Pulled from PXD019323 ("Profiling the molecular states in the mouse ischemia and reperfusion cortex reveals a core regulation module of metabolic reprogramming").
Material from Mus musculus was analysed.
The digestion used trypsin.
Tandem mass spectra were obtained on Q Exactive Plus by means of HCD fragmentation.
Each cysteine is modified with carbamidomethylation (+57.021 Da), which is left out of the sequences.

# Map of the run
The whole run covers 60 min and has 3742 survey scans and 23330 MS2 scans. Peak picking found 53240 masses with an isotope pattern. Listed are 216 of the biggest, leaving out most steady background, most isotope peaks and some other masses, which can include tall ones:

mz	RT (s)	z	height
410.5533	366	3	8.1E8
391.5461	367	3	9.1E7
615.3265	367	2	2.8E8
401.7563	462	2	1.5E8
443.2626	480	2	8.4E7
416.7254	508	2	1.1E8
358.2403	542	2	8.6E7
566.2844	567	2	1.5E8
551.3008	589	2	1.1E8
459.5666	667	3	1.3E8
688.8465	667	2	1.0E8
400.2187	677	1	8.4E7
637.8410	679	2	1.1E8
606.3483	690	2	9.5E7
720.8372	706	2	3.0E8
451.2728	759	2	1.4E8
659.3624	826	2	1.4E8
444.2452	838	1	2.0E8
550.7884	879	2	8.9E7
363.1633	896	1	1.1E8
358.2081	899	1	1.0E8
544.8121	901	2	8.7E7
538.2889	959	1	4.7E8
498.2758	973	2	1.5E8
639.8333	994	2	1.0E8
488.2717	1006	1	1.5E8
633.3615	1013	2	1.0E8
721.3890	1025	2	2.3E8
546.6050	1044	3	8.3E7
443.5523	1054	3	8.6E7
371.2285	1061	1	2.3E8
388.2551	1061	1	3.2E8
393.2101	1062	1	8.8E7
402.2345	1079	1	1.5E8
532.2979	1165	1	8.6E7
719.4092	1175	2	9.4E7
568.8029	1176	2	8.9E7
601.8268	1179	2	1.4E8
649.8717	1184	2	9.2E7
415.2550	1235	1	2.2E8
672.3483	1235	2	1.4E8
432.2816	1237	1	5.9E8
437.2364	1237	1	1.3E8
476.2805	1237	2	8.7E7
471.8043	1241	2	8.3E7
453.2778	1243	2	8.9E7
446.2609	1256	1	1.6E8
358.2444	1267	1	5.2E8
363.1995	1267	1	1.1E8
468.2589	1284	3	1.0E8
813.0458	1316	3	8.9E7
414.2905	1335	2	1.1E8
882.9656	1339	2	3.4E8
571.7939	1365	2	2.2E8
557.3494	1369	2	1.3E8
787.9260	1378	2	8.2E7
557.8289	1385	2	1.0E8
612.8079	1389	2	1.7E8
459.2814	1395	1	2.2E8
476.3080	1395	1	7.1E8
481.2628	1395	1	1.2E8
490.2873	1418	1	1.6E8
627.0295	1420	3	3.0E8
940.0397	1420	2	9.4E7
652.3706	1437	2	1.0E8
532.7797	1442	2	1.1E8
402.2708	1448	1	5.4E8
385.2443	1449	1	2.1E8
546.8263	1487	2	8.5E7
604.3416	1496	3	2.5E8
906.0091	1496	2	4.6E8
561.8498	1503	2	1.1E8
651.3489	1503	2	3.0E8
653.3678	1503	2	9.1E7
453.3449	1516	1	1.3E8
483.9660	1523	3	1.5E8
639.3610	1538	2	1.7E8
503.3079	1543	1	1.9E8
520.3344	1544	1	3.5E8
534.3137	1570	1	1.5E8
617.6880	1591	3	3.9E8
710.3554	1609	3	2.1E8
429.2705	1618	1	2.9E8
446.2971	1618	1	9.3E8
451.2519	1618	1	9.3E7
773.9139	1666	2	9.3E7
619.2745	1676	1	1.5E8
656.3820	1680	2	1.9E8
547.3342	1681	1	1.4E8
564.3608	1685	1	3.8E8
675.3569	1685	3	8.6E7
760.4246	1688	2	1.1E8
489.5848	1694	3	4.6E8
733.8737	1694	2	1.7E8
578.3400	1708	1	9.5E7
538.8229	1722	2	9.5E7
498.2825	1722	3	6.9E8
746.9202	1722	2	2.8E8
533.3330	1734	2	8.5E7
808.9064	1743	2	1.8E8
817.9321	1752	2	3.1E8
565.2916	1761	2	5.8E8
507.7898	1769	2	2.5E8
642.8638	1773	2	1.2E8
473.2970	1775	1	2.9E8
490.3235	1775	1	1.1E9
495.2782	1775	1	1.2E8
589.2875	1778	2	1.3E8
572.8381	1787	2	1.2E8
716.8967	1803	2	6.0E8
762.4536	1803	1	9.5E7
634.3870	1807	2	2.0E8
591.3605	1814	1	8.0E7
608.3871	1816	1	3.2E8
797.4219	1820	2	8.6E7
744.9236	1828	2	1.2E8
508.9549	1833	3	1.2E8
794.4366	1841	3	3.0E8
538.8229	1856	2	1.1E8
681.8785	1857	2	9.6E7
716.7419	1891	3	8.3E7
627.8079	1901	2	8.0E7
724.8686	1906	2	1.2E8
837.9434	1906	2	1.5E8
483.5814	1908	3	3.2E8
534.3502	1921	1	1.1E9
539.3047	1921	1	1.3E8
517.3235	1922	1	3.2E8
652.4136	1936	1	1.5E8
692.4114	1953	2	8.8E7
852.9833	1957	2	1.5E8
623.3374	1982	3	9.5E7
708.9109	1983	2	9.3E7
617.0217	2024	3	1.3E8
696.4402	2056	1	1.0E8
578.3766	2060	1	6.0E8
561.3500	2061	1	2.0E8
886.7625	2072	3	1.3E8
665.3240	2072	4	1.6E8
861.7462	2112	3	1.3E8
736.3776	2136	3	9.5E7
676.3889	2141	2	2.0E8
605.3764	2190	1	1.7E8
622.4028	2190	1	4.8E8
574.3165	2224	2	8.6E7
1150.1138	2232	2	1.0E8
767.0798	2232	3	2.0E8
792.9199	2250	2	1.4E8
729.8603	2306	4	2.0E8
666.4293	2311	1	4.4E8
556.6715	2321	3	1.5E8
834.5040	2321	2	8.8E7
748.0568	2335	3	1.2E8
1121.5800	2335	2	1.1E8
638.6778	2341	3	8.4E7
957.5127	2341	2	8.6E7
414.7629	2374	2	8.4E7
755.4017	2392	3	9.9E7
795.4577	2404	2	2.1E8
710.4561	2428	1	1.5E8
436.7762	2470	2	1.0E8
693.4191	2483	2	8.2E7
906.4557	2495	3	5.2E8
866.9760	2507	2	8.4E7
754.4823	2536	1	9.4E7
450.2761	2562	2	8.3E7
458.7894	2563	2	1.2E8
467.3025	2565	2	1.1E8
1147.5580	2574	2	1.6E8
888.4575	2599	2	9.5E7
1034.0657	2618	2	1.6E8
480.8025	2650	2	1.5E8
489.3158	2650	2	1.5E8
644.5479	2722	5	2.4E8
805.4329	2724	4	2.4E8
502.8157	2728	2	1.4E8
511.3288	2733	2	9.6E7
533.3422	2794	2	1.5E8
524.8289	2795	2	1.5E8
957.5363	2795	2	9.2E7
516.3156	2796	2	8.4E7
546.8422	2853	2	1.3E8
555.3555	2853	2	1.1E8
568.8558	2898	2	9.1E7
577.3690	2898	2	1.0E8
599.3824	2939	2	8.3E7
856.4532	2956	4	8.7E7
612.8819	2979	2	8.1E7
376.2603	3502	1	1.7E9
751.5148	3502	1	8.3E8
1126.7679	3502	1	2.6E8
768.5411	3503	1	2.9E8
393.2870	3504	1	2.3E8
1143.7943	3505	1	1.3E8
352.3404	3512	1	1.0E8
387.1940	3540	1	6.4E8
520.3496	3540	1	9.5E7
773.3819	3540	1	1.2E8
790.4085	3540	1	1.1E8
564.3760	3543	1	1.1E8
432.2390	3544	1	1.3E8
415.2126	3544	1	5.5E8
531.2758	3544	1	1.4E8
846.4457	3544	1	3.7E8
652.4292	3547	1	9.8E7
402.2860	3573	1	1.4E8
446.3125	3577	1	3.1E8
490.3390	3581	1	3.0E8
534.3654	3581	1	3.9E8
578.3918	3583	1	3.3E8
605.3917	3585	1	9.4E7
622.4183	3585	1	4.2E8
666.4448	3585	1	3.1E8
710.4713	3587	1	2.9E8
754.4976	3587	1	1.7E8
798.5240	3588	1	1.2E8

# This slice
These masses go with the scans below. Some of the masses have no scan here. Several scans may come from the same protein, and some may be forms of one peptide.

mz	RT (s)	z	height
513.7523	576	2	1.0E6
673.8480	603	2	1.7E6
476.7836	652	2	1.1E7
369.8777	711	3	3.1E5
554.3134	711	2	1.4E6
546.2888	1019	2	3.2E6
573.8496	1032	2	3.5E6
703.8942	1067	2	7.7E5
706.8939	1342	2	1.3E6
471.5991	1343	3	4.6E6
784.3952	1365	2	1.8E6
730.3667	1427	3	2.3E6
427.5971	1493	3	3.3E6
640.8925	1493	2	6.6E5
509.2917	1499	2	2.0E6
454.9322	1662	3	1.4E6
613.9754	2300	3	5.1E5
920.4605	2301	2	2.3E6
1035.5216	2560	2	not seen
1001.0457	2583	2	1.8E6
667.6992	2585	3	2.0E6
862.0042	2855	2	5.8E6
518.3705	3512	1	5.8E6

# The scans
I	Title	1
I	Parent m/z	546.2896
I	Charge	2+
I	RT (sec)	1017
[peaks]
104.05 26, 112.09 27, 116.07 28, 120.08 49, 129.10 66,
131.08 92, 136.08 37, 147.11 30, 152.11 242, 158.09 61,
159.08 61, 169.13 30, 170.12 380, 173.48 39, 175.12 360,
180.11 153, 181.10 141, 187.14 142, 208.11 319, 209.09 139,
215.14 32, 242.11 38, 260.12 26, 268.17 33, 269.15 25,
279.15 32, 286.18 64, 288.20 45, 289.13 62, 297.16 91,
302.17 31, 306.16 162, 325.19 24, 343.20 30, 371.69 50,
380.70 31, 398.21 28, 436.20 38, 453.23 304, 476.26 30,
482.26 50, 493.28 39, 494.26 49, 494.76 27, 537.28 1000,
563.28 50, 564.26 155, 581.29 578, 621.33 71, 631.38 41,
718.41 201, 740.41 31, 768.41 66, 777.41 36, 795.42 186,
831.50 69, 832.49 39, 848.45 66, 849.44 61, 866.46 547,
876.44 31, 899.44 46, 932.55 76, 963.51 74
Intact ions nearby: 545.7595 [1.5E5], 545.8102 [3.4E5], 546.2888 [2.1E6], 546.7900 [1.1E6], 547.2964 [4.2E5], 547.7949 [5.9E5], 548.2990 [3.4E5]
Call: QPAK[+86.0368]QFMR
Certainty: 0.90
From: Heat shock 70 kDa protein 12A (Hspa12a, Q8K0U4) (or a close relative)
Annotation:
* 175.12 = y1
* 306.16 = y2
* 453.23 = y3
* 581.29 = y4
* 795.42 = y5
* 398.21 = y5++
* 866.46 = y6
* 963.51 = y7
* 482.26 = y7++
* 297.16 = b3
* 158.09 = y1-NH3
* 289.13 = y2-NH3
* 436.20 = y3-NH3
* 563.28 = y4-H2O
* 564.26 = y4-NH3
* 849.44 = y6-NH3
* 208.11 = b2-H2O
* 209.09 = b2-NH3
* 279.15 = b3-H2O
* 493.28 = b4-H2O
* 494.26 = b4-NH3
* 621.33 = b5-H2O
* 768.41 = b6-H2O
* 899.44 = b7-H2O
* 537.28 = precursor-H2O++
* 286.18 = int. AK[+86.0368]
* 343.20 = int. K[+86.0368]Q
* 104.05 = imm M
* 112.09 = imm R-NH3
* 120.08 = imm F

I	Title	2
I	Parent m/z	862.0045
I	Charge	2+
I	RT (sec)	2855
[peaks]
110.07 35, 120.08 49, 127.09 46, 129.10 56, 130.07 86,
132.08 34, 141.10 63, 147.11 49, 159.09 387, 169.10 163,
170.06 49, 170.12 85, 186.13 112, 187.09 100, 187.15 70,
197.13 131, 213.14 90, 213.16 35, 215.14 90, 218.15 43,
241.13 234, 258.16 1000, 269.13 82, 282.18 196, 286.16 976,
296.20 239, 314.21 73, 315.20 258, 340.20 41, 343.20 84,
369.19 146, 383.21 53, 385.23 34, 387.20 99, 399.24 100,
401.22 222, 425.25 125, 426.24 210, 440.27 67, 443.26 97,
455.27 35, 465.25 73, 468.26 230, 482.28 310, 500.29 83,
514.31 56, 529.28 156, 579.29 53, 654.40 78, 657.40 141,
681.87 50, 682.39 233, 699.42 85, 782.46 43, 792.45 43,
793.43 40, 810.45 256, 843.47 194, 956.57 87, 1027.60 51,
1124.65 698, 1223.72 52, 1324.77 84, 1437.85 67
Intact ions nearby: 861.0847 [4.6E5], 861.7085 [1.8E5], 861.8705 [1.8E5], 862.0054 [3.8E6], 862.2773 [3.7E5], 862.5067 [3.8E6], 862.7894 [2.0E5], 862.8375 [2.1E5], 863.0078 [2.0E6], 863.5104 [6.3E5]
Call: WVITVPAIWK[+86.0368]QPAK
Certainty: 0.85
Not ruled out: WVLTVPAIWK[+86.0368]QPAK - 0.05
I/L variants: identical fragment masses.
From: Heat shock 70 kDa protein 12A (Hspa12a, Q8K0U4) (or a close relative)
Annotation (first sequence):
* 147.11 = y1
* 218.15 = y2
* 315.20 = y3
* 443.26 = y4
* 657.40 = y5
* 843.47 = y6
* 956.57 = y7
* 1027.60 = y8
* 514.31 = y8++
* 1124.65 = y9
* 1223.72 = y10
* 1324.77 = y11
* 1437.85 = y12
* 286.16 = b2
* 399.24 = b3
* 500.29 = b4
* 129.10 = y1-H2O
* 425.25 = y4-H2O
* 426.24 = y4-NH3
* 482.28 = b4-H2O
* 258.16 = a2
* 141.10 = int. PA-CO
* 169.10 = int. PA
* 187.15 = int. IT-CO
* 197.13 = int. VP
* 213.16 = int. VI
* 215.14 = int. IT
* 282.18 = int. PAI
* 296.20 = int. VIT-H2O
* 314.21 = int. VIT
* 343.20 = int. K[+86.0368]Q
* 401.22 = int. WK[+86.0368]
* 468.26 = int. PAIW
* 529.28 = int. WK[+86.0368]Q
* 682.39 = int. PAIWK[+86.0368]
* 810.45 = int. PAIWK[+86.0368]Q
* 159.09 = imm W

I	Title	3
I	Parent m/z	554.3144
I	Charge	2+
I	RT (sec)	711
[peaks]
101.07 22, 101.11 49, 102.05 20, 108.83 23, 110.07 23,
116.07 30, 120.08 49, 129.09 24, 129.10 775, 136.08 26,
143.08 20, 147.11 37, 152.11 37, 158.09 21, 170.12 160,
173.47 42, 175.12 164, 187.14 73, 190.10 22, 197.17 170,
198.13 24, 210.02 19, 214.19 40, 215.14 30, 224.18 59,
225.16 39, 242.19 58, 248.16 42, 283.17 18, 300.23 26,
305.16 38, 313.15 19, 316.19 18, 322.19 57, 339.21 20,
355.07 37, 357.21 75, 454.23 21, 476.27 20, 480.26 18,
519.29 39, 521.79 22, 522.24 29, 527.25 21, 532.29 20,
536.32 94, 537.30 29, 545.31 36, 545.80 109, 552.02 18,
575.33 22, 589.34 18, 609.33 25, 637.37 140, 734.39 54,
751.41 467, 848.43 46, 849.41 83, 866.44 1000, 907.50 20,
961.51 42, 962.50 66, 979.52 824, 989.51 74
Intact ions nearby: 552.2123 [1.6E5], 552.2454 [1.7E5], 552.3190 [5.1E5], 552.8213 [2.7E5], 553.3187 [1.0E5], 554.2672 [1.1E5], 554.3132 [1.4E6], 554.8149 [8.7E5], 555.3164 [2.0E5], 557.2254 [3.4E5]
Call: KLDNTK[+86.0368]FR
Certainty: 0.90
From: Serine/arginine-rich splicing factor 1 (Srsf1, Q6PDM2)
Annotation:
* 175.12 = y1
* 322.19 = y2
* 536.32 = y3
* 637.37 = y4
* 751.41 = y5
* 866.44 = y6
* 979.52 = y7
* 242.19 = b2
* 357.21 = b3
* 158.09 = y1-NH3
* 305.16 = y2-NH3
* 519.29 = y3-NH3
* 848.43 = y6-H2O
* 849.41 = y6-NH3
* 961.51 = y7-H2O
* 962.50 = y7-NH3
* 224.18 = b2-H2O
* 225.16 = b2-NH3
* 339.21 = b3-H2O
* 454.23 = b4-NH3
* 101.11 = a1
* 214.19 = a2
* 545.31 = precursor-H2O++
* 545.80 = precursor-NH3++
* 316.19 = int. TK[+86.0368]
* 120.08 = imm F

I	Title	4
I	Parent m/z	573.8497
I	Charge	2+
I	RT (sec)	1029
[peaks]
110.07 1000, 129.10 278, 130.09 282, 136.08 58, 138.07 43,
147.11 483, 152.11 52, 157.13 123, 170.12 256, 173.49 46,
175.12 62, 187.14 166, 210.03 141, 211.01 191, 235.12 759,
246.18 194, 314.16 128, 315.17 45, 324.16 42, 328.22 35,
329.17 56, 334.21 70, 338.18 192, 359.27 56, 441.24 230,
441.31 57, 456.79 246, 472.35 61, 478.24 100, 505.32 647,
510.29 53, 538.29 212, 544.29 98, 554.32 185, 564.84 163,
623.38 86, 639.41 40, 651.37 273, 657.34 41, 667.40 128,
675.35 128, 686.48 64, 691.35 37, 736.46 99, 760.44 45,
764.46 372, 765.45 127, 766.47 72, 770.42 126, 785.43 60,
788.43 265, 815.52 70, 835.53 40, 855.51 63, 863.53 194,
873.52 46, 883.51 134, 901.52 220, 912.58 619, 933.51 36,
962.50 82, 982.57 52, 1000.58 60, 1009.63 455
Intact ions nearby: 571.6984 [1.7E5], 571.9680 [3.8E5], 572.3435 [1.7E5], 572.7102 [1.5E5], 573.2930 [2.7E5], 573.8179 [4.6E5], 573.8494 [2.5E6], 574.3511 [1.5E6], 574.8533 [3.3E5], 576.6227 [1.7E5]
Call: HPPEK[+86.0368]LLVK
Certainty: 0.90
From: Heat shock 70 kDa protein 12A (Hspa12a, Q8K0U4)
Annotation:
* 147.11 = y1
* 246.18 = y2
* 359.27 = y3
* 472.35 = y4
* 686.48 = y5
* 815.52 = y6
* 912.58 = y7
* 456.79 = y7++
* 1009.63 = y8
* 505.32 = y8++
* 235.12 = b2
* 675.35 = b5
* 338.18 = b5++
* 788.43 = b6
* 901.52 = b7
* 1000.58 = b8
* 129.10 = y1-H2O
* 130.09 = y1-NH3
* 314.16 = b3-H2O
* 657.34 = b5-H2O
* 329.17 = b5-H2O++
* 770.42 = b6-H2O
* 883.51 = b7-H2O
* 982.57 = b8-H2O
* 760.44 = a6
* 873.52 = a7
* 564.84 = precursor-H2O++
* 324.16 = int. PPE
* 328.22 = int. K[+86.0368]L
* 441.24 = int. PEK[+86.0368]
* 441.31 = int. K[+86.0368]LL
* 538.29 = int. PPEK[+86.0368]
* 554.32 = int. PEK[+86.0368]L
* 651.37 = int. PPEK[+86.0368]L
* 667.40 = int. PEK[+86.0368]LL
* 764.46 = int. PPEK[+86.0368]LL
* 766.47 = int. PEK[+86.0368]LLV
* 110.07 = imm H

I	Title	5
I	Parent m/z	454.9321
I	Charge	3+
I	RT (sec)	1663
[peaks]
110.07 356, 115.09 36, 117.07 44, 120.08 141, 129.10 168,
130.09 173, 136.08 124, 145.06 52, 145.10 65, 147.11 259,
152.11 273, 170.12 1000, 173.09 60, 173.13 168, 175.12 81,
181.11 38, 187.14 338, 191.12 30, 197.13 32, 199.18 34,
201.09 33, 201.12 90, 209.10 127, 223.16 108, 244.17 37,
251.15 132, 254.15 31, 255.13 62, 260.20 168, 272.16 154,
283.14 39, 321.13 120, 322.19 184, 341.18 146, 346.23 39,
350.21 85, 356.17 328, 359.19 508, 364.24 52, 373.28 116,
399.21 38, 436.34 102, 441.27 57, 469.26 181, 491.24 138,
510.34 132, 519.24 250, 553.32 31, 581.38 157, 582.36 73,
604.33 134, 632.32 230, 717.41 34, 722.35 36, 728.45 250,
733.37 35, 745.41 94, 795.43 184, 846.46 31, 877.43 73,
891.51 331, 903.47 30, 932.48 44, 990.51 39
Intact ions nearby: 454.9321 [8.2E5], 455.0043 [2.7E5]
Call: ISGK[+86.0368]YFAHIIK
Certainty: 0.90
From: AMP deaminase 2 (Ampd2, Q9DBT5)
Annotation:
* 147.11 = y1
* 260.20 = y2
* 373.28 = y3
* 187.14 = y3++
* 510.34 = y4
* 581.38 = y5
* 728.45 = y6
* 891.51 = y7
* 553.32 = y8++
* 201.12 = b2
* 990.51 = b8
* 129.10 = y1-H2O
* 130.09 = y1-NH3
* 173.13 = a2
* 322.19 = int. AHI
* 341.18 = int. SGK[+86.0368]-H2O
* 356.17 = int. FAH
* 359.19 = int. SGK[+86.0368]
* 364.24 = int. HII
* 469.26 = int. FAHI
* 519.24 = int. YFAH
* 110.07 = imm H
* 120.08 = imm F
* 136.08 = imm Y

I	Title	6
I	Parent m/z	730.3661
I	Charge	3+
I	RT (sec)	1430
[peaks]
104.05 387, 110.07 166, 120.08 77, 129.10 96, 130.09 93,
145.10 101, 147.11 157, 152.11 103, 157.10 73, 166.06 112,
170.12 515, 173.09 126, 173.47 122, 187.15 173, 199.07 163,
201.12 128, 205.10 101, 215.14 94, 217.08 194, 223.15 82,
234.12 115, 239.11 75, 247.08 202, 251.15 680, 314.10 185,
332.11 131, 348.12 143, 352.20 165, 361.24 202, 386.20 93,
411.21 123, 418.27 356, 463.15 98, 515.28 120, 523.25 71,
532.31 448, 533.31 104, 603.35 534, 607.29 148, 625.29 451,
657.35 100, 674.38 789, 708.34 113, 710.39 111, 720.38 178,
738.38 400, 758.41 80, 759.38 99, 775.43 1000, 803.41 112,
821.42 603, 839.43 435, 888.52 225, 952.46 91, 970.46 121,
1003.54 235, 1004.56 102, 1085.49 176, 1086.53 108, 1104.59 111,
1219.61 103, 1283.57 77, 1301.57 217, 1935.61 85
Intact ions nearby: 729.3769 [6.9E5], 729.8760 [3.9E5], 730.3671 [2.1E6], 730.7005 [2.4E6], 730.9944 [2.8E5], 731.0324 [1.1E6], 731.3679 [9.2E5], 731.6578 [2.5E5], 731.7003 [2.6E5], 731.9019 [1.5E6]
Call: LHTTGDLTMDTDLTAANGK[+86.0368]K
Certainty: 0.90
From: Heat shock 70 kDa protein 12A (Hspa12a, Q8K0U4)
Annotation:
* 147.11 = y1
* 361.24 = y2
* 418.27 = y3
* 532.31 = y4
* 603.35 = y5
* 674.38 = y6
* 775.43 = y7
* 888.52 = y8
* 1003.54 = y9
* 1104.59 = y10
* 1219.61 = y11
* 251.15 = b2
* 352.20 = b3
* 625.29 = b6
* 738.38 = b7
* 839.43 = b8
* 970.46 = b9
* 1085.49 = b10
* 1301.57 = b12
* 129.10 = y1-H2O
* 130.09 = y1-NH3
* 201.12 = y3-NH3++
* 515.28 = y4-NH3
* 657.35 = y6-NH3
* 758.41 = y7-NH3
* 607.29 = b6-H2O
* 720.38 = b7-H2O
* 821.42 = b8-H2O
* 411.21 = b8-H2O++
* 952.46 = b9-H2O
* 1283.57 = b12-H2O
* 223.15 = a2
* 710.39 = a7
* 145.10 = int. TA-CO
* 173.09 = int. TA
* 187.15 = int. LT-CO
* 199.07 = int. DT-H2O
* 215.14 = int. LT
* 217.08 = int. DT
* 239.11 = int. HT
* 247.08 = int. MD
* 314.10 = int. DTD-H2O
* 332.11 = int. DTD
* 348.12 = int. TMD
* 386.20 = int. NGK[+86.0368]
* 463.15 = int. MDTD
* 104.05 = imm M
* 110.07 = imm H

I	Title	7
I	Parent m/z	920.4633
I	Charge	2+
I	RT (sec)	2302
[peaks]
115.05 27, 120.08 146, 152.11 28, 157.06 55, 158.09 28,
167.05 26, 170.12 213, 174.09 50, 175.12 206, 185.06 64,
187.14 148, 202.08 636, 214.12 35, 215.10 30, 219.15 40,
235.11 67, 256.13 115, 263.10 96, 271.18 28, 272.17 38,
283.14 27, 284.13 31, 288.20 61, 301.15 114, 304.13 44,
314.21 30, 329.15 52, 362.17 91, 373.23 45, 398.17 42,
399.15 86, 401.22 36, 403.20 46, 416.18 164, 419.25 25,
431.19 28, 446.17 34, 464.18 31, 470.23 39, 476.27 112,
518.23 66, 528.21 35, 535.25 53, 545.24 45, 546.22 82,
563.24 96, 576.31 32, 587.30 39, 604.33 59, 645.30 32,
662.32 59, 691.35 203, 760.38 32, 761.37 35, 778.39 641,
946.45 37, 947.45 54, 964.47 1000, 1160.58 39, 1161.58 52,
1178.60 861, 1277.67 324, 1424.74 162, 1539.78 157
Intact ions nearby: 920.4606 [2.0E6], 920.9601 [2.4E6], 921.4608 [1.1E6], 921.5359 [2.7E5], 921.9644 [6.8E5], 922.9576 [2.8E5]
Call: SNVDFVK[+86.0368]WSSQGMLR
Certainty: 0.90
From: Heat shock 70 kDa protein 12A (Hspa12a, Q8K0U4)
Annotation:
* 175.12 = y1
* 288.20 = y2
* 419.25 = y3
* 476.27 = y4
* 604.33 = y5
* 691.35 = y6
* 778.39 = y7
* 964.47 = y8
* 1178.60 = y9
* 1277.67 = y10
* 1424.74 = y11
* 1539.78 = y12
* 202.08 = b2
* 301.15 = b3
* 416.18 = b4
* 563.24 = b5
* 662.32 = b6
* 158.09 = y1-NH3
* 271.18 = y2-NH3
* 587.30 = y5-NH3
* 760.38 = y7-H2O
* 761.37 = y7-NH3
* 946.45 = y8-H2O
* 947.45 = y8-NH3
* 1160.58 = y9-H2O
* 1161.58 = y9-NH3
* 185.06 = b2-NH3
* 283.14 = b3-H2O
* 284.13 = b3-NH3
* 398.17 = b4-H2O
* 399.15 = b4-NH3
* 545.24 = b5-H2O
* 546.22 = b5-NH3
* 645.30 = b6-NH3
* 174.09 = a2
* 535.25 = a5
* 214.12 = int. NV
* 215.10 = int. VD
* 235.11 = int. DF-CO
* 263.10 = int. DF
* 314.21 = int. VK[+86.0368]
* 329.15 = int. NVD
* 362.17 = int. VDF
* 373.23 = int. K[+86.0368]W-CO
* 401.22 = int. K[+86.0368]W
* 576.31 = int. DFVK[+86.0368]
* 120.08 = imm F

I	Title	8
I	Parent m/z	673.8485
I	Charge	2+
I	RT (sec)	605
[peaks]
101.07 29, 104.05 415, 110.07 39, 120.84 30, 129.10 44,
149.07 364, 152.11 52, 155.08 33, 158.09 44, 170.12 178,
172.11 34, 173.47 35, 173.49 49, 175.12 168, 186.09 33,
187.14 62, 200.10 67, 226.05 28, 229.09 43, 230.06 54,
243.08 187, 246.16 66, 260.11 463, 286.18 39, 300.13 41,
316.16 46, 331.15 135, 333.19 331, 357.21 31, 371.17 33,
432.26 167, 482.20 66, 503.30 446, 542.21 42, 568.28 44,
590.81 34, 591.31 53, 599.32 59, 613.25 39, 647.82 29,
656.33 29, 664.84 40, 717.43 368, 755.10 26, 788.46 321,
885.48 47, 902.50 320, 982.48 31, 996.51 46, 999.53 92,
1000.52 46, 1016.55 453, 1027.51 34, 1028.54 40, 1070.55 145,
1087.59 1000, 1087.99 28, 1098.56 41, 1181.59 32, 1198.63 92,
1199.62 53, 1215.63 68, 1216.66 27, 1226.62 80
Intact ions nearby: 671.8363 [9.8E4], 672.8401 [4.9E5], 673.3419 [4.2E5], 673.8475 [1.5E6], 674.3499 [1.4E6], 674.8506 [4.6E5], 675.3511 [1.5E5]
Call: MQANNAK[+86.0368]AVSAR
Certainty: 0.90
From: Large ribosomal subunit protein eL29 (Rpl29, P47915)
Annotation:
* 175.12 = y1
* 246.16 = y2
* 333.19 = y3
* 432.26 = y4
* 503.30 = y5
* 717.43 = y6
* 788.46 = y7
* 902.50 = y8
* 1016.55 = y9
* 1087.59 = y10
* 260.11 = b2
* 331.15 = b3
* 158.09 = y1-NH3
* 316.16 = y3-NH3
* 885.48 = y8-NH3
* 999.53 = y9-NH3
* 1070.55 = y10-NH3
* 599.32 = y11-H2O++
* 243.08 = b2-NH3
* 542.21 = b5-NH3
* 613.25 = b6-NH3
* 664.84 = precursor-H2O++
* 172.11 = int. QA-CO
* 186.09 = int. AN
* 200.10 = int. QA
* 229.09 = int. NN
* 286.18 = int. AK[+86.0368]
* 300.13 = int. ANN
* 357.21 = int. AK[+86.0368]A
* 371.17 = int. ANNA
* 101.07 = imm Q
* 104.05 = imm M

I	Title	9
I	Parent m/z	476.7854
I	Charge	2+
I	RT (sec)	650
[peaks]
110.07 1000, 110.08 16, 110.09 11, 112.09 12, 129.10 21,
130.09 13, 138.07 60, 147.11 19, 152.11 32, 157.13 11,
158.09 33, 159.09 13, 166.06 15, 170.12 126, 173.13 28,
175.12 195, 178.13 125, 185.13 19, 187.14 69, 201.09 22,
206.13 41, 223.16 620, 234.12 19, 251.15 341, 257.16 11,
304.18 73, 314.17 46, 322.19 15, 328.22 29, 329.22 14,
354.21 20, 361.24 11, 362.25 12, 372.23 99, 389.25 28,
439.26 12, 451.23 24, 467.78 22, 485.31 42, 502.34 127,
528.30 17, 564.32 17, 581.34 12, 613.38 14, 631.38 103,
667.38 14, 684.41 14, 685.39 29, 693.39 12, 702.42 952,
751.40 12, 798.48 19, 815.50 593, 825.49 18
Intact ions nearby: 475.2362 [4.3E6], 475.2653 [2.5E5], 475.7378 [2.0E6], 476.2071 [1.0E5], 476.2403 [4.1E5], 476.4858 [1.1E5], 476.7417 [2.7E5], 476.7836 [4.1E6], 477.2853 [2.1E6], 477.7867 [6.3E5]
Call: HLAELK[+86.0368]R
Certainty: 0.90
From: Tumor protein D52 (Tpd52, Q62393)
Annotation:
* 175.12 = y1
* 389.25 = y2
* 502.34 = y3
* 631.38 = y4
* 702.42 = y5
* 815.50 = y6
* 251.15 = b2
* 322.19 = b3
* 451.23 = b4
* 564.32 = b5
* 158.09 = y1-NH3
* 372.23 = y2-NH3
* 485.31 = y3-NH3
* 684.41 = y5-H2O
* 685.39 = y5-NH3
* 798.48 = y6-NH3
* 304.18 = b3-H2O
* 223.16 = a2
* 467.78 = precursor-H2O++
* 157.13 = int. LA-CO
* 185.13 = int. LA
* 201.09 = int. AE
* 314.17 = int. LAE
* 328.22 = int. LK[+86.0368]
* 528.30 = int. AELK[+86.0368]
* 110.07 = imm H
* 112.09 = imm R-NH3

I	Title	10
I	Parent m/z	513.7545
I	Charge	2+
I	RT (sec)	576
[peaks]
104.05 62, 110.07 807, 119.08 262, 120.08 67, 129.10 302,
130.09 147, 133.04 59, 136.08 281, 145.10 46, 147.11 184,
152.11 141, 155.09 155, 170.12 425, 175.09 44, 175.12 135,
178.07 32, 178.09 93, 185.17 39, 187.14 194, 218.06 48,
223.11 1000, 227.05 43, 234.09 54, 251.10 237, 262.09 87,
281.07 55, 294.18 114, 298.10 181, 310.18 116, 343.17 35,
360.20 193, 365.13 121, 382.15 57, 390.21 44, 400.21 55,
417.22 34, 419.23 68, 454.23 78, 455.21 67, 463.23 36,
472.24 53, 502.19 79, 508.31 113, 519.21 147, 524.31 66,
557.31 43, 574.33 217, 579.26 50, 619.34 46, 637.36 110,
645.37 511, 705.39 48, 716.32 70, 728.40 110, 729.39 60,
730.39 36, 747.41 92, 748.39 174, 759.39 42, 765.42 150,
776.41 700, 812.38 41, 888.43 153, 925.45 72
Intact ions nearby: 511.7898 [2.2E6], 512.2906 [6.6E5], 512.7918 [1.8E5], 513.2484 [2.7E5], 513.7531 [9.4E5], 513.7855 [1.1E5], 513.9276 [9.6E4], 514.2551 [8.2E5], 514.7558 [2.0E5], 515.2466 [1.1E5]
Call: SYMAK[+86.0368]GQR
Certainty: 0.90
From: Large ribosomal subunit protein eL29 (Rpl29, P47915)
Annotation:
* 175.12 = y1
* 360.20 = y3
* 574.33 = y4
* 645.37 = y5
* 776.41 = y6
* 251.10 = b2
* 343.17 = y3-NH3
* 557.31 = y4-NH3
* 223.11 = a2
* 417.22 = int. MAK[+86.0368]
* 104.05 = imm M
* 136.08 = imm Y

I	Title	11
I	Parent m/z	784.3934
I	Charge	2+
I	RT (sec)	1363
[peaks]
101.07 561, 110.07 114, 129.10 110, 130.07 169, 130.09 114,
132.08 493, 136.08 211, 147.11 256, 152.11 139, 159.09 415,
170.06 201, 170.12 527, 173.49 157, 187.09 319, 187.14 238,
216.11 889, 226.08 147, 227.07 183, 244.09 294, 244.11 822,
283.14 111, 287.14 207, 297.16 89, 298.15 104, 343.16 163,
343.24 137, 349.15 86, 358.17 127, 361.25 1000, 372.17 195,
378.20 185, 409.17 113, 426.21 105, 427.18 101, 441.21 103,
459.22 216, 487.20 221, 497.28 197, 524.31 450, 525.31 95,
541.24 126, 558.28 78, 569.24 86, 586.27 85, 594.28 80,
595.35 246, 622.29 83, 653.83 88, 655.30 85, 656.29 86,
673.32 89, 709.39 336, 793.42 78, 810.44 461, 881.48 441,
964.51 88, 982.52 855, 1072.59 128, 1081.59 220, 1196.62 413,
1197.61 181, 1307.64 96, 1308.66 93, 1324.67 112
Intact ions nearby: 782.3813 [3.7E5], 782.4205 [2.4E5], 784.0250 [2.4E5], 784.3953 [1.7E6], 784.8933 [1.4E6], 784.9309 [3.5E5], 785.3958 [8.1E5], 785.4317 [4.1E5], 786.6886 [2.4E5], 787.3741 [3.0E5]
Call: GWQDVTATNAYK[+86.0368]K
Certainty: 0.90
From: Tumor protein D52 (Tpd52, Q62393)
Annotation:
* 147.11 = y1
* 361.25 = y2
* 524.31 = y3
* 595.35 = y4
* 709.39 = y5
* 810.44 = y6
* 881.48 = y7
* 982.52 = y8
* 1081.59 = y9
* 1196.62 = y10
* 1324.67 = y11
* 244.11 = b2
* 372.17 = b3
* 487.20 = b4
* 586.27 = b5
* 129.10 = y1-H2O
* 130.09 = y1-NH3
* 343.24 = y2-H2O
* 793.42 = y6-NH3
* 964.51 = y8-H2O
* 1307.64 = y11-NH3
* 653.83 = y11-H2O++
* 569.24 = b5-NH3
* 216.11 = a2
* 287.14 = int. ATN
* 343.16 = int. QDV
* 349.15 = int. NAY
* 358.17 = int. ATNA
* 378.20 = int. YK[+86.0368]
* 101.07 = imm Q
* 136.08 = imm Y
* 159.09 = imm W

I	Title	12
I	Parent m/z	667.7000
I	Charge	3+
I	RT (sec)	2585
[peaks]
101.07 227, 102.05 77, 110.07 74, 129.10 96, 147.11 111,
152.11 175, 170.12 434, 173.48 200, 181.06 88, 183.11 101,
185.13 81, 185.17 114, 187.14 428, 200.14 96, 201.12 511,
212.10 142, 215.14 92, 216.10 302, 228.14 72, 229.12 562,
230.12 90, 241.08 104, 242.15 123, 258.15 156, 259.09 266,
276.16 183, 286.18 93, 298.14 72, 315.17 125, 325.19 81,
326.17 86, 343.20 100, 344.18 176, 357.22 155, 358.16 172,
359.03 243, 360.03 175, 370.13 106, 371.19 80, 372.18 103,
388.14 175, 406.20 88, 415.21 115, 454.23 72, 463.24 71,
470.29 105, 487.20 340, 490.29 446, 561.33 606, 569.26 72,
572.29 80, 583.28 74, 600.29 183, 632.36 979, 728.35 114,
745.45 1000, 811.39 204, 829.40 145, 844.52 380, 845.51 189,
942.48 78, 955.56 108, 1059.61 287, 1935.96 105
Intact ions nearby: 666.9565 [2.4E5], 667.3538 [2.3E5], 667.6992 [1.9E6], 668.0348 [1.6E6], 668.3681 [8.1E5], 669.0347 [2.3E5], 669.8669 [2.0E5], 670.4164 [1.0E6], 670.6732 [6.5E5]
Call: VEEEIQTLSQVLAAK[+86.0368]EK
Certainty: 0.90
From: Tumor protein D52 (Tpd52, Q62393)
Annotation:
* 147.11 = y1
* 276.16 = y2
* 490.29 = y3
* 561.33 = y4
* 632.36 = y5
* 745.45 = y6
* 844.52 = y7
* 1059.61 = y9
* 229.12 = b2
* 358.16 = b3
* 487.20 = b4
* 600.29 = b5
* 728.35 = b6
* 829.40 = b7
* 942.48 = b8
* 129.10 = y1-H2O
* 258.15 = y2-H2O
* 955.56 = y8-NH3
* 811.39 = b7-H2O
* 201.12 = a2
* 572.29 = a5
* 185.13 = int. LA
* 187.14 = int. TL-CO
* 200.14 = int. QV-CO
* 212.10 = int. QT-H2O
* 215.14 = int. TL
* 216.10 = int. SQ
* 228.14 = int. QV
* 230.12 = int. QT
* 241.08 = int. EE-H2O
* 242.15 = int. IQ
* 259.09 = int. EE
* 286.18 = int. AK[+86.0368]
* 315.17 = int. SQV
* 325.19 = int. IQT-H2O
* 326.17 = int. K[+86.0368]E-H2O
* 343.20 = int. IQT
* 344.18 = int. K[+86.0368]E
* 357.22 = int. AAK[+86.0368]
* 370.13 = int. EEE-H2O
* 371.19 = int. EIQ
* 388.14 = int. EEE
* 101.07 = imm Q
* 102.05 = imm E

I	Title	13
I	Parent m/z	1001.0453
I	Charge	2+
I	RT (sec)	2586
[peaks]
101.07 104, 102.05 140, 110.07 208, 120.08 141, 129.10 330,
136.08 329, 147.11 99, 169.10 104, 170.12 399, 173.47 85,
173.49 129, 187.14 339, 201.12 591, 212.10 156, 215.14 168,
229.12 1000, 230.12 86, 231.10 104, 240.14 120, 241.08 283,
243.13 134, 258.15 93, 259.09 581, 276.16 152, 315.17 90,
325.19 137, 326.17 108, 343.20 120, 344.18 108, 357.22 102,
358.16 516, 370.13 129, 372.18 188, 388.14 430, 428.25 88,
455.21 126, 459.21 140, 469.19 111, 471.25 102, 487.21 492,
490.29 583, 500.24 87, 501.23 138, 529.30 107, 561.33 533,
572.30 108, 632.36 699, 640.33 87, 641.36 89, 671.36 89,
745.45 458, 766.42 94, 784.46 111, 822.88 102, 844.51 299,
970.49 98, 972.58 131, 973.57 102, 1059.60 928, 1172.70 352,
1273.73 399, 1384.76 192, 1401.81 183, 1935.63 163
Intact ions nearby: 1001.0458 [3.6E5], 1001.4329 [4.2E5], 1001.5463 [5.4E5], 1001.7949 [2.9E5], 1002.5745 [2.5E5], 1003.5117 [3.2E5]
The same neutral mass as scan 12, in a different charge state and at about the same time. Recurring here: that scan's y1, y2, y3, y4, y5, y6, y7 and y9.
Call: VEEEIQTLSQVLAAK[+86.0368]EK
Certainty: 0.90
From: Tumor protein D52 (Tpd52, Q62393)
Annotation:
* 147.11 = y1
* 276.16 = y2
* 490.29 = y3
* 561.33 = y4
* 632.36 = y5
* 745.45 = y6
* 844.51 = y7
* 972.58 = y8
* 1059.60 = y9
* 1172.70 = y10
* 1273.73 = y11
* 1401.81 = y12
* 229.12 = b2
* 358.16 = b3
* 487.21 = b4
* 129.10 = y1-H2O
* 258.15 = y2-H2O
* 1384.76 = y12-NH3
* 469.19 = b4-H2O
* 201.12 = a2
* 459.21 = a4
* 187.14 = int. TL-CO
* 212.10 = int. QT-H2O
* 215.14 = int. TL
* 230.12 = int. QT
* 231.10 = int. EE-CO
* 241.08 = int. EE-H2O
* 243.13 = int. EI
* 259.09 = int. EE
* 315.17 = int. SQV
* 325.19 = int. IQT-H2O
* 326.17 = int. K[+86.0368]E-H2O
* 343.20 = int. IQT
* 344.18 = int. K[+86.0368]E
* 357.22 = int. AAK[+86.0368]
* 370.13 = int. EEE-H2O
* 372.18 = int. EEI
* 388.14 = int. EEE
* 428.25 = int. LSQV
* 500.24 = int. EEIQ
* 101.07 = imm Q
* 102.05 = imm E

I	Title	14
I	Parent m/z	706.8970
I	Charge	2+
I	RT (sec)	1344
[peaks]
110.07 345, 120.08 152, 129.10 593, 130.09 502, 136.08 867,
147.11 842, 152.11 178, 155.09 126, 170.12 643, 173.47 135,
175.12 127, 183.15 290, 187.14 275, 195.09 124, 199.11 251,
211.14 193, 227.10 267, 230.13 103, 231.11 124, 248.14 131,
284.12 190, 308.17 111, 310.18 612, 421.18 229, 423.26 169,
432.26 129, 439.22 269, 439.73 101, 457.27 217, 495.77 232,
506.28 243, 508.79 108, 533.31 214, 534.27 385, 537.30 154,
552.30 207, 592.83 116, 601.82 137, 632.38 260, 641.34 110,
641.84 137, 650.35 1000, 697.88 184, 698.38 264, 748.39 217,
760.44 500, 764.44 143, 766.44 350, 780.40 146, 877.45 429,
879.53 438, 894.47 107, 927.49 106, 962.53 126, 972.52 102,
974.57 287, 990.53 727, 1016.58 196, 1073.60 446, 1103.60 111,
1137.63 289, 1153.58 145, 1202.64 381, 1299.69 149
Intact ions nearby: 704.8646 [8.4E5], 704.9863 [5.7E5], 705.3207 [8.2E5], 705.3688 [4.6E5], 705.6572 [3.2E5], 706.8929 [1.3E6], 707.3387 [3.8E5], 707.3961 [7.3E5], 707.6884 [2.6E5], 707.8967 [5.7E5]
Call: LPEGHLK[+86.0368]ELYK
Certainty: 0.90
From: Heat shock 70 kDa protein 12A (Hspa12a, Q8K0U4)
Annotation:
* 147.11 = y1
* 310.18 = y2
* 423.26 = y3
* 552.30 = y4
* 766.44 = y5
* 879.53 = y6
* 1016.58 = y7
* 508.79 = y7++
* 1073.60 = y8
* 537.30 = y8++
* 1202.64 = y9
* 601.82 = y9++
* 1299.69 = y10
* 650.35 = y10++
* 211.14 = b2
* 534.27 = b5
* 990.53 = b8
* 495.77 = b8++
* 1103.60 = b9
* 129.10 = y1-H2O
* 130.09 = y1-NH3
* 592.83 = y9-H2O++
* 641.34 = y10-H2O++
* 641.84 = y10-NH3++
* 972.52 = b8-H2O
* 183.15 = a2
* 506.28 = a5
* 962.53 = a8
* 697.88 = precursor-H2O++
* 698.38 = precursor-NH3++
* 195.09 = int. GH
* 199.11 = int. PE-CO
* 227.10 = int. PE
* 284.12 = int. PEG
* 308.17 = int. GHL
* 421.18 = int. PEGH
* 457.27 = int. LK[+86.0368]E
* 110.07 = imm H
* 136.08 = imm Y

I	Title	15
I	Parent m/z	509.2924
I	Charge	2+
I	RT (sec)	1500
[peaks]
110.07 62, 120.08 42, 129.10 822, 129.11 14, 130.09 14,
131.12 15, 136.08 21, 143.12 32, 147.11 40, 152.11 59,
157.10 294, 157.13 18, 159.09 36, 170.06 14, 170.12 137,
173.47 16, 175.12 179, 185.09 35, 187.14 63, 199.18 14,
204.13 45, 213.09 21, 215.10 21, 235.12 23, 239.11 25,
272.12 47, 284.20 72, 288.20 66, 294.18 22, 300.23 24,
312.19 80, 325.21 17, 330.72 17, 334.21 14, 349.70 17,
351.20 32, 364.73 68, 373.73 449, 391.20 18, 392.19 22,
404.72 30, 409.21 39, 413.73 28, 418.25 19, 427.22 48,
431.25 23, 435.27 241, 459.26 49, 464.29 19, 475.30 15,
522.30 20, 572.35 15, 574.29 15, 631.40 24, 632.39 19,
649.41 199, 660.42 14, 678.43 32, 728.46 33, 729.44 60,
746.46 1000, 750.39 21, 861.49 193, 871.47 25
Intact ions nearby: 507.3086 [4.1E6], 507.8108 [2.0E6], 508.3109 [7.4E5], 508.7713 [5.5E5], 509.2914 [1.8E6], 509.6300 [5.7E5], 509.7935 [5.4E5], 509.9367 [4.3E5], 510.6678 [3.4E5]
Call: GVDPK[+86.0368]FLR
Certainty: 0.90
From: Large ribosomal subunit protein eL29 (Rpl29, P47915)
Annotation:
* 175.12 = y1
* 288.20 = y2
* 435.27 = y3
* 649.41 = y4
* 325.21 = y4++
* 746.46 = y5
* 373.73 = y5++
* 861.49 = y6
* 431.25 = y6++
* 157.10 = b2
* 272.12 = b3
* 418.25 = y3-NH3
* 631.40 = y4-H2O
* 729.44 = y5-NH3
* 129.10 = a2
* 185.09 = int. DP-CO
* 213.09 = int. DP
* 215.10 = int. VD
* 284.20 = int. PK[+86.0368]-CO
* 312.19 = int. PK[+86.0368]
* 427.22 = int. DPK[+86.0368]
* 459.26 = int. PK[+86.0368]F
* 475.30 = int. K[+86.0368]FL
* 572.35 = int. PK[+86.0368]FL
* 574.29 = int. DPK[+86.0368]F
* 120.08 = imm F

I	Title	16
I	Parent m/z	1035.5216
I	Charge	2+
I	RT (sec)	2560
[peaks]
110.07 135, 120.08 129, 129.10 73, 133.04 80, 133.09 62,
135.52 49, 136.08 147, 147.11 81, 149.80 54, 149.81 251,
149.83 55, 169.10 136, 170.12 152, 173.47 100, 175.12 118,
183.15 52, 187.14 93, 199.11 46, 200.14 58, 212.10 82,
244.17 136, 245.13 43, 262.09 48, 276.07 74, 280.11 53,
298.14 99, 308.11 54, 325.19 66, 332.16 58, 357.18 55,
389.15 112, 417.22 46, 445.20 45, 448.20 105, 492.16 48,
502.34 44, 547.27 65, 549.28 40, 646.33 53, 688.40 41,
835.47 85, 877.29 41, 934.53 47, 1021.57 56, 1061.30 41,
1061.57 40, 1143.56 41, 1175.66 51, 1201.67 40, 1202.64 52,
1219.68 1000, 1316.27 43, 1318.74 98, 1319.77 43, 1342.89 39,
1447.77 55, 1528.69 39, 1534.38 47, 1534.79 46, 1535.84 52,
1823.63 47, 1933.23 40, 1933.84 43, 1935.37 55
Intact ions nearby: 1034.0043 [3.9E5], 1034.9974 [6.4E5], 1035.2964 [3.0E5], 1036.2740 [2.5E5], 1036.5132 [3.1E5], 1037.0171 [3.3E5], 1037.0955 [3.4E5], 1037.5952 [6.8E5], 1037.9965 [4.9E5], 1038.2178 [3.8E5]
Call: IDCFSEVPTSVFGEK[+86.0368]LR
Certainty: 0.90
From: Nucleolar protein 56 (Nop56, Q9D6Z1)
Annotation:
* 175.12 = y1
* 502.34 = y3
* 688.40 = y5
* 835.47 = y6
* 934.53 = y7
* 1021.57 = y8
* 1219.68 = y10
* 1318.74 = y11
* 1447.77 = y12
* 1534.79 = y13
* 389.15 = b3
* 1201.67 = y10-H2O
* 1202.64 = y10-NH3
* 120.08 = imm F
* 133.04 = imm C(cam)

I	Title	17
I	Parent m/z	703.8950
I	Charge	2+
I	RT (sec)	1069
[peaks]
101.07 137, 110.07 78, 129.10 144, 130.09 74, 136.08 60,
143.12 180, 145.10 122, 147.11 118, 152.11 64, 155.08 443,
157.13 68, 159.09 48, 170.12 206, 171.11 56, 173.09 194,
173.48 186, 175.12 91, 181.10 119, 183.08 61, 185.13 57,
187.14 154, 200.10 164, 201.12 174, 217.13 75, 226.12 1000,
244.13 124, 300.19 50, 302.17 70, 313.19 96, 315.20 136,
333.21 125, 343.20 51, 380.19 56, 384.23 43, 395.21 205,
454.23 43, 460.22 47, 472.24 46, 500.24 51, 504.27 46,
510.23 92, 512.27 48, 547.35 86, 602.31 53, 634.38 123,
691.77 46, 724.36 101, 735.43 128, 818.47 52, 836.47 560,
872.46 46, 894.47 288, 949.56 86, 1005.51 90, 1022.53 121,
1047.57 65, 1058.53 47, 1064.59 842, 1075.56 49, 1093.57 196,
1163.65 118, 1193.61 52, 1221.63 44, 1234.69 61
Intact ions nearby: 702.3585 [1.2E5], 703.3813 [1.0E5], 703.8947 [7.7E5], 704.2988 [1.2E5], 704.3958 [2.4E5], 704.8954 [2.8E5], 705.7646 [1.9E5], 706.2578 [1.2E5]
Call: ATAVDITTSK[+86.0368]SVK
Certainty: 0.90
From: Heat shock 70 kDa protein 12A (Hspa12a, Q8K0U4)
Annotation:
* 147.11 = y1
* 333.21 = y3
* 547.35 = y4
* 634.38 = y5
* 735.43 = y6
* 836.47 = y7
* 949.56 = y8
* 1064.59 = y9
* 1163.65 = y10
* 1234.69 = y11
* 173.09 = b2
* 244.13 = b3
* 343.20 = b4
* 129.10 = y1-H2O
* 130.09 = y1-NH3
* 315.20 = y3-H2O
* 818.47 = y7-H2O
* 1047.57 = y9-NH3
* 155.08 = b2-H2O
* 226.12 = b3-H2O
* 145.10 = a2
* 143.12 = int. AV-CO
* 171.11 = int. AV
* 302.17 = int. SK[+86.0368]
* 504.27 = int. TTSK[+86.0368]

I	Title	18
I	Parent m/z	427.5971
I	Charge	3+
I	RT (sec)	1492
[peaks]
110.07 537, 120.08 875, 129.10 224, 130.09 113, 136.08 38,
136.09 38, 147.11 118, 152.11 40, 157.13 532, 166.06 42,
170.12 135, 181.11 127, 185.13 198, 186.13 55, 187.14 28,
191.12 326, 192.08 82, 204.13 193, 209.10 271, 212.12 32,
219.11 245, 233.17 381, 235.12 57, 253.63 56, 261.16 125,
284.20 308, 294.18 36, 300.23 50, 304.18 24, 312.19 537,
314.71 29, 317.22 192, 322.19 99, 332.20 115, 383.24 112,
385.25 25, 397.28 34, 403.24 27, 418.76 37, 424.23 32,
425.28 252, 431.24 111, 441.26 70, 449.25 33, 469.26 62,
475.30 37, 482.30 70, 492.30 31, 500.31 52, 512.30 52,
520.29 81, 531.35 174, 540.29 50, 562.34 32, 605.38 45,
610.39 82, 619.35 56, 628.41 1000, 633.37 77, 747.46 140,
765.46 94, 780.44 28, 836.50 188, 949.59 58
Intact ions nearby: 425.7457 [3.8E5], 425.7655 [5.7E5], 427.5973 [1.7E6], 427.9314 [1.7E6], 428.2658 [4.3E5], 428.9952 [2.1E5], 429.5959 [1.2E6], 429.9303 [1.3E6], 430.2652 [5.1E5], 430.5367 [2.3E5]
Call: LAFIAHPK[+86.0368]LGK
Certainty: 0.90
From: Large ribosomal subunit protein eL29 (Rpl29, P47915)
Annotation:
* 147.11 = y1
* 204.13 = y2
* 317.22 = y3
* 531.35 = y4
* 628.41 = y5
* 314.71 = y5++
* 765.46 = y6
* 383.24 = y6++
* 836.50 = y7
* 418.76 = y7++
* 949.59 = y8
* 475.30 = y8++
* 185.13 = b2
* 332.20 = b3
* 129.10 = y1-H2O
* 130.09 = y1-NH3
* 186.13 = y2-H2O
* 157.13 = a2
* 181.11 = int. AH-CO
* 191.12 = int. AF-CO
* 209.10 = int. AH
* 219.11 = int. AF
* 233.17 = int. FI-CO
* 235.12 = int. HP
* 261.16 = int. FI
* 284.20 = int. PK[+86.0368]-CO
* 312.19 = int. PK[+86.0368]
* 322.19 = int. IAH
* 385.25 = int. K[+86.0368]LG
* 425.28 = int. PK[+86.0368]L
* 449.25 = int. HPK[+86.0368]
* 469.26 = int. FIAH
* 482.30 = int. PK[+86.0368]LG
* 520.29 = int. AHPK[+86.0368]
* 562.34 = int. HPK[+86.0368]L
* 110.07 = imm H
* 120.08 = imm F

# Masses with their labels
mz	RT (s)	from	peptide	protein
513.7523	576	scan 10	SYMAK[+86.0368]GQR	Rpl29
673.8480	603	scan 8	MQANNAK[+86.0368]AVSAR	Rpl29
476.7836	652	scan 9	HLAELK[+86.0368]R	Tpd52
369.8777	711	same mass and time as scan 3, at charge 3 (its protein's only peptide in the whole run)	KLDNTK[+86.0368]FR	Srsf1 (rests on one peptide)
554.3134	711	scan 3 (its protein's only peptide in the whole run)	KLDNTK[+86.0368]FR	Srsf1 (rests on one peptide)
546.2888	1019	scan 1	QPAK[+86.0368]QFMR	Hspa12a (or a close relative)
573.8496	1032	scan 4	HPPEK[+86.0368]LLVK	Hspa12a
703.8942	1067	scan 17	ATAVDITTSK[+86.0368]SVK	Hspa12a
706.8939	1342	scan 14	LPEGHLK[+86.0368]ELYK	Hspa12a
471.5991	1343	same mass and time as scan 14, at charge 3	LPEGHLK[+86.0368]ELYK	Hspa12a
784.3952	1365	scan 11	GWQDVTATNAYK[+86.0368]K	Tpd52
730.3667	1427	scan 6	LHTTGDLTMDTDLTAANGK[+86.0368]K	Hspa12a
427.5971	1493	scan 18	LAFIAHPK[+86.0368]LGK	Rpl29
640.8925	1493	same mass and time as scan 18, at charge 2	LAFIAHPK[+86.0368]LGK	Rpl29
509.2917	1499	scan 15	GVDPK[+86.0368]FLR	Rpl29
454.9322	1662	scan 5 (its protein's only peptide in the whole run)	ISGK[+86.0368]YFAHIIK	Ampd2 (rests on one peptide)
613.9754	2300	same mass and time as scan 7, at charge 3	SNVDFVK[+86.0368]WSSQGMLR	Hspa12a
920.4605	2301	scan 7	SNVDFVK[+86.0368]WSSQGMLR	Hspa12a
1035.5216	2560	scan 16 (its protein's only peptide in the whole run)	IDCFSEVPTSVFGEK[+86.0368]LR	Nop56 (rests on one peptide)
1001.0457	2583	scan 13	VEEEIQTLSQVLAAK[+86.0368]EK	Tpd52
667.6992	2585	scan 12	VEEEIQTLSQVLAAK[+86.0368]EK	Tpd52
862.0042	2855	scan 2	WVITVPAIWK[+86.0368]QPAK	Hspa12a (or a close relative)
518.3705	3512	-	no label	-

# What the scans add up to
- Scans 1, 2, 4, 6, 7, 14 and 17: 7 peptides of Heat shock 70 kDa protein 12A (Hspa12a, Q8K0U4). These scans cover residues 143-162, 199-216, 330-340, 428-442, 550-558 and 655-667 of its 675 residues. 2 of the peptides could also come from a close relative.
- Scans 8, 10, 15 and 18: 4 peptides of Large ribosomal subunit protein eL29 (Rpl29, P47915). These scans cover residues 34-41, 57-68, 94-104 and 108-115 of its 160 residues.
- Scans 9, 11, 12 and 13: 3 peptides of Tumor protein D52 (Tpd52, Q62393). These scans cover residues 85-108 and 125-137 of its 224 residues.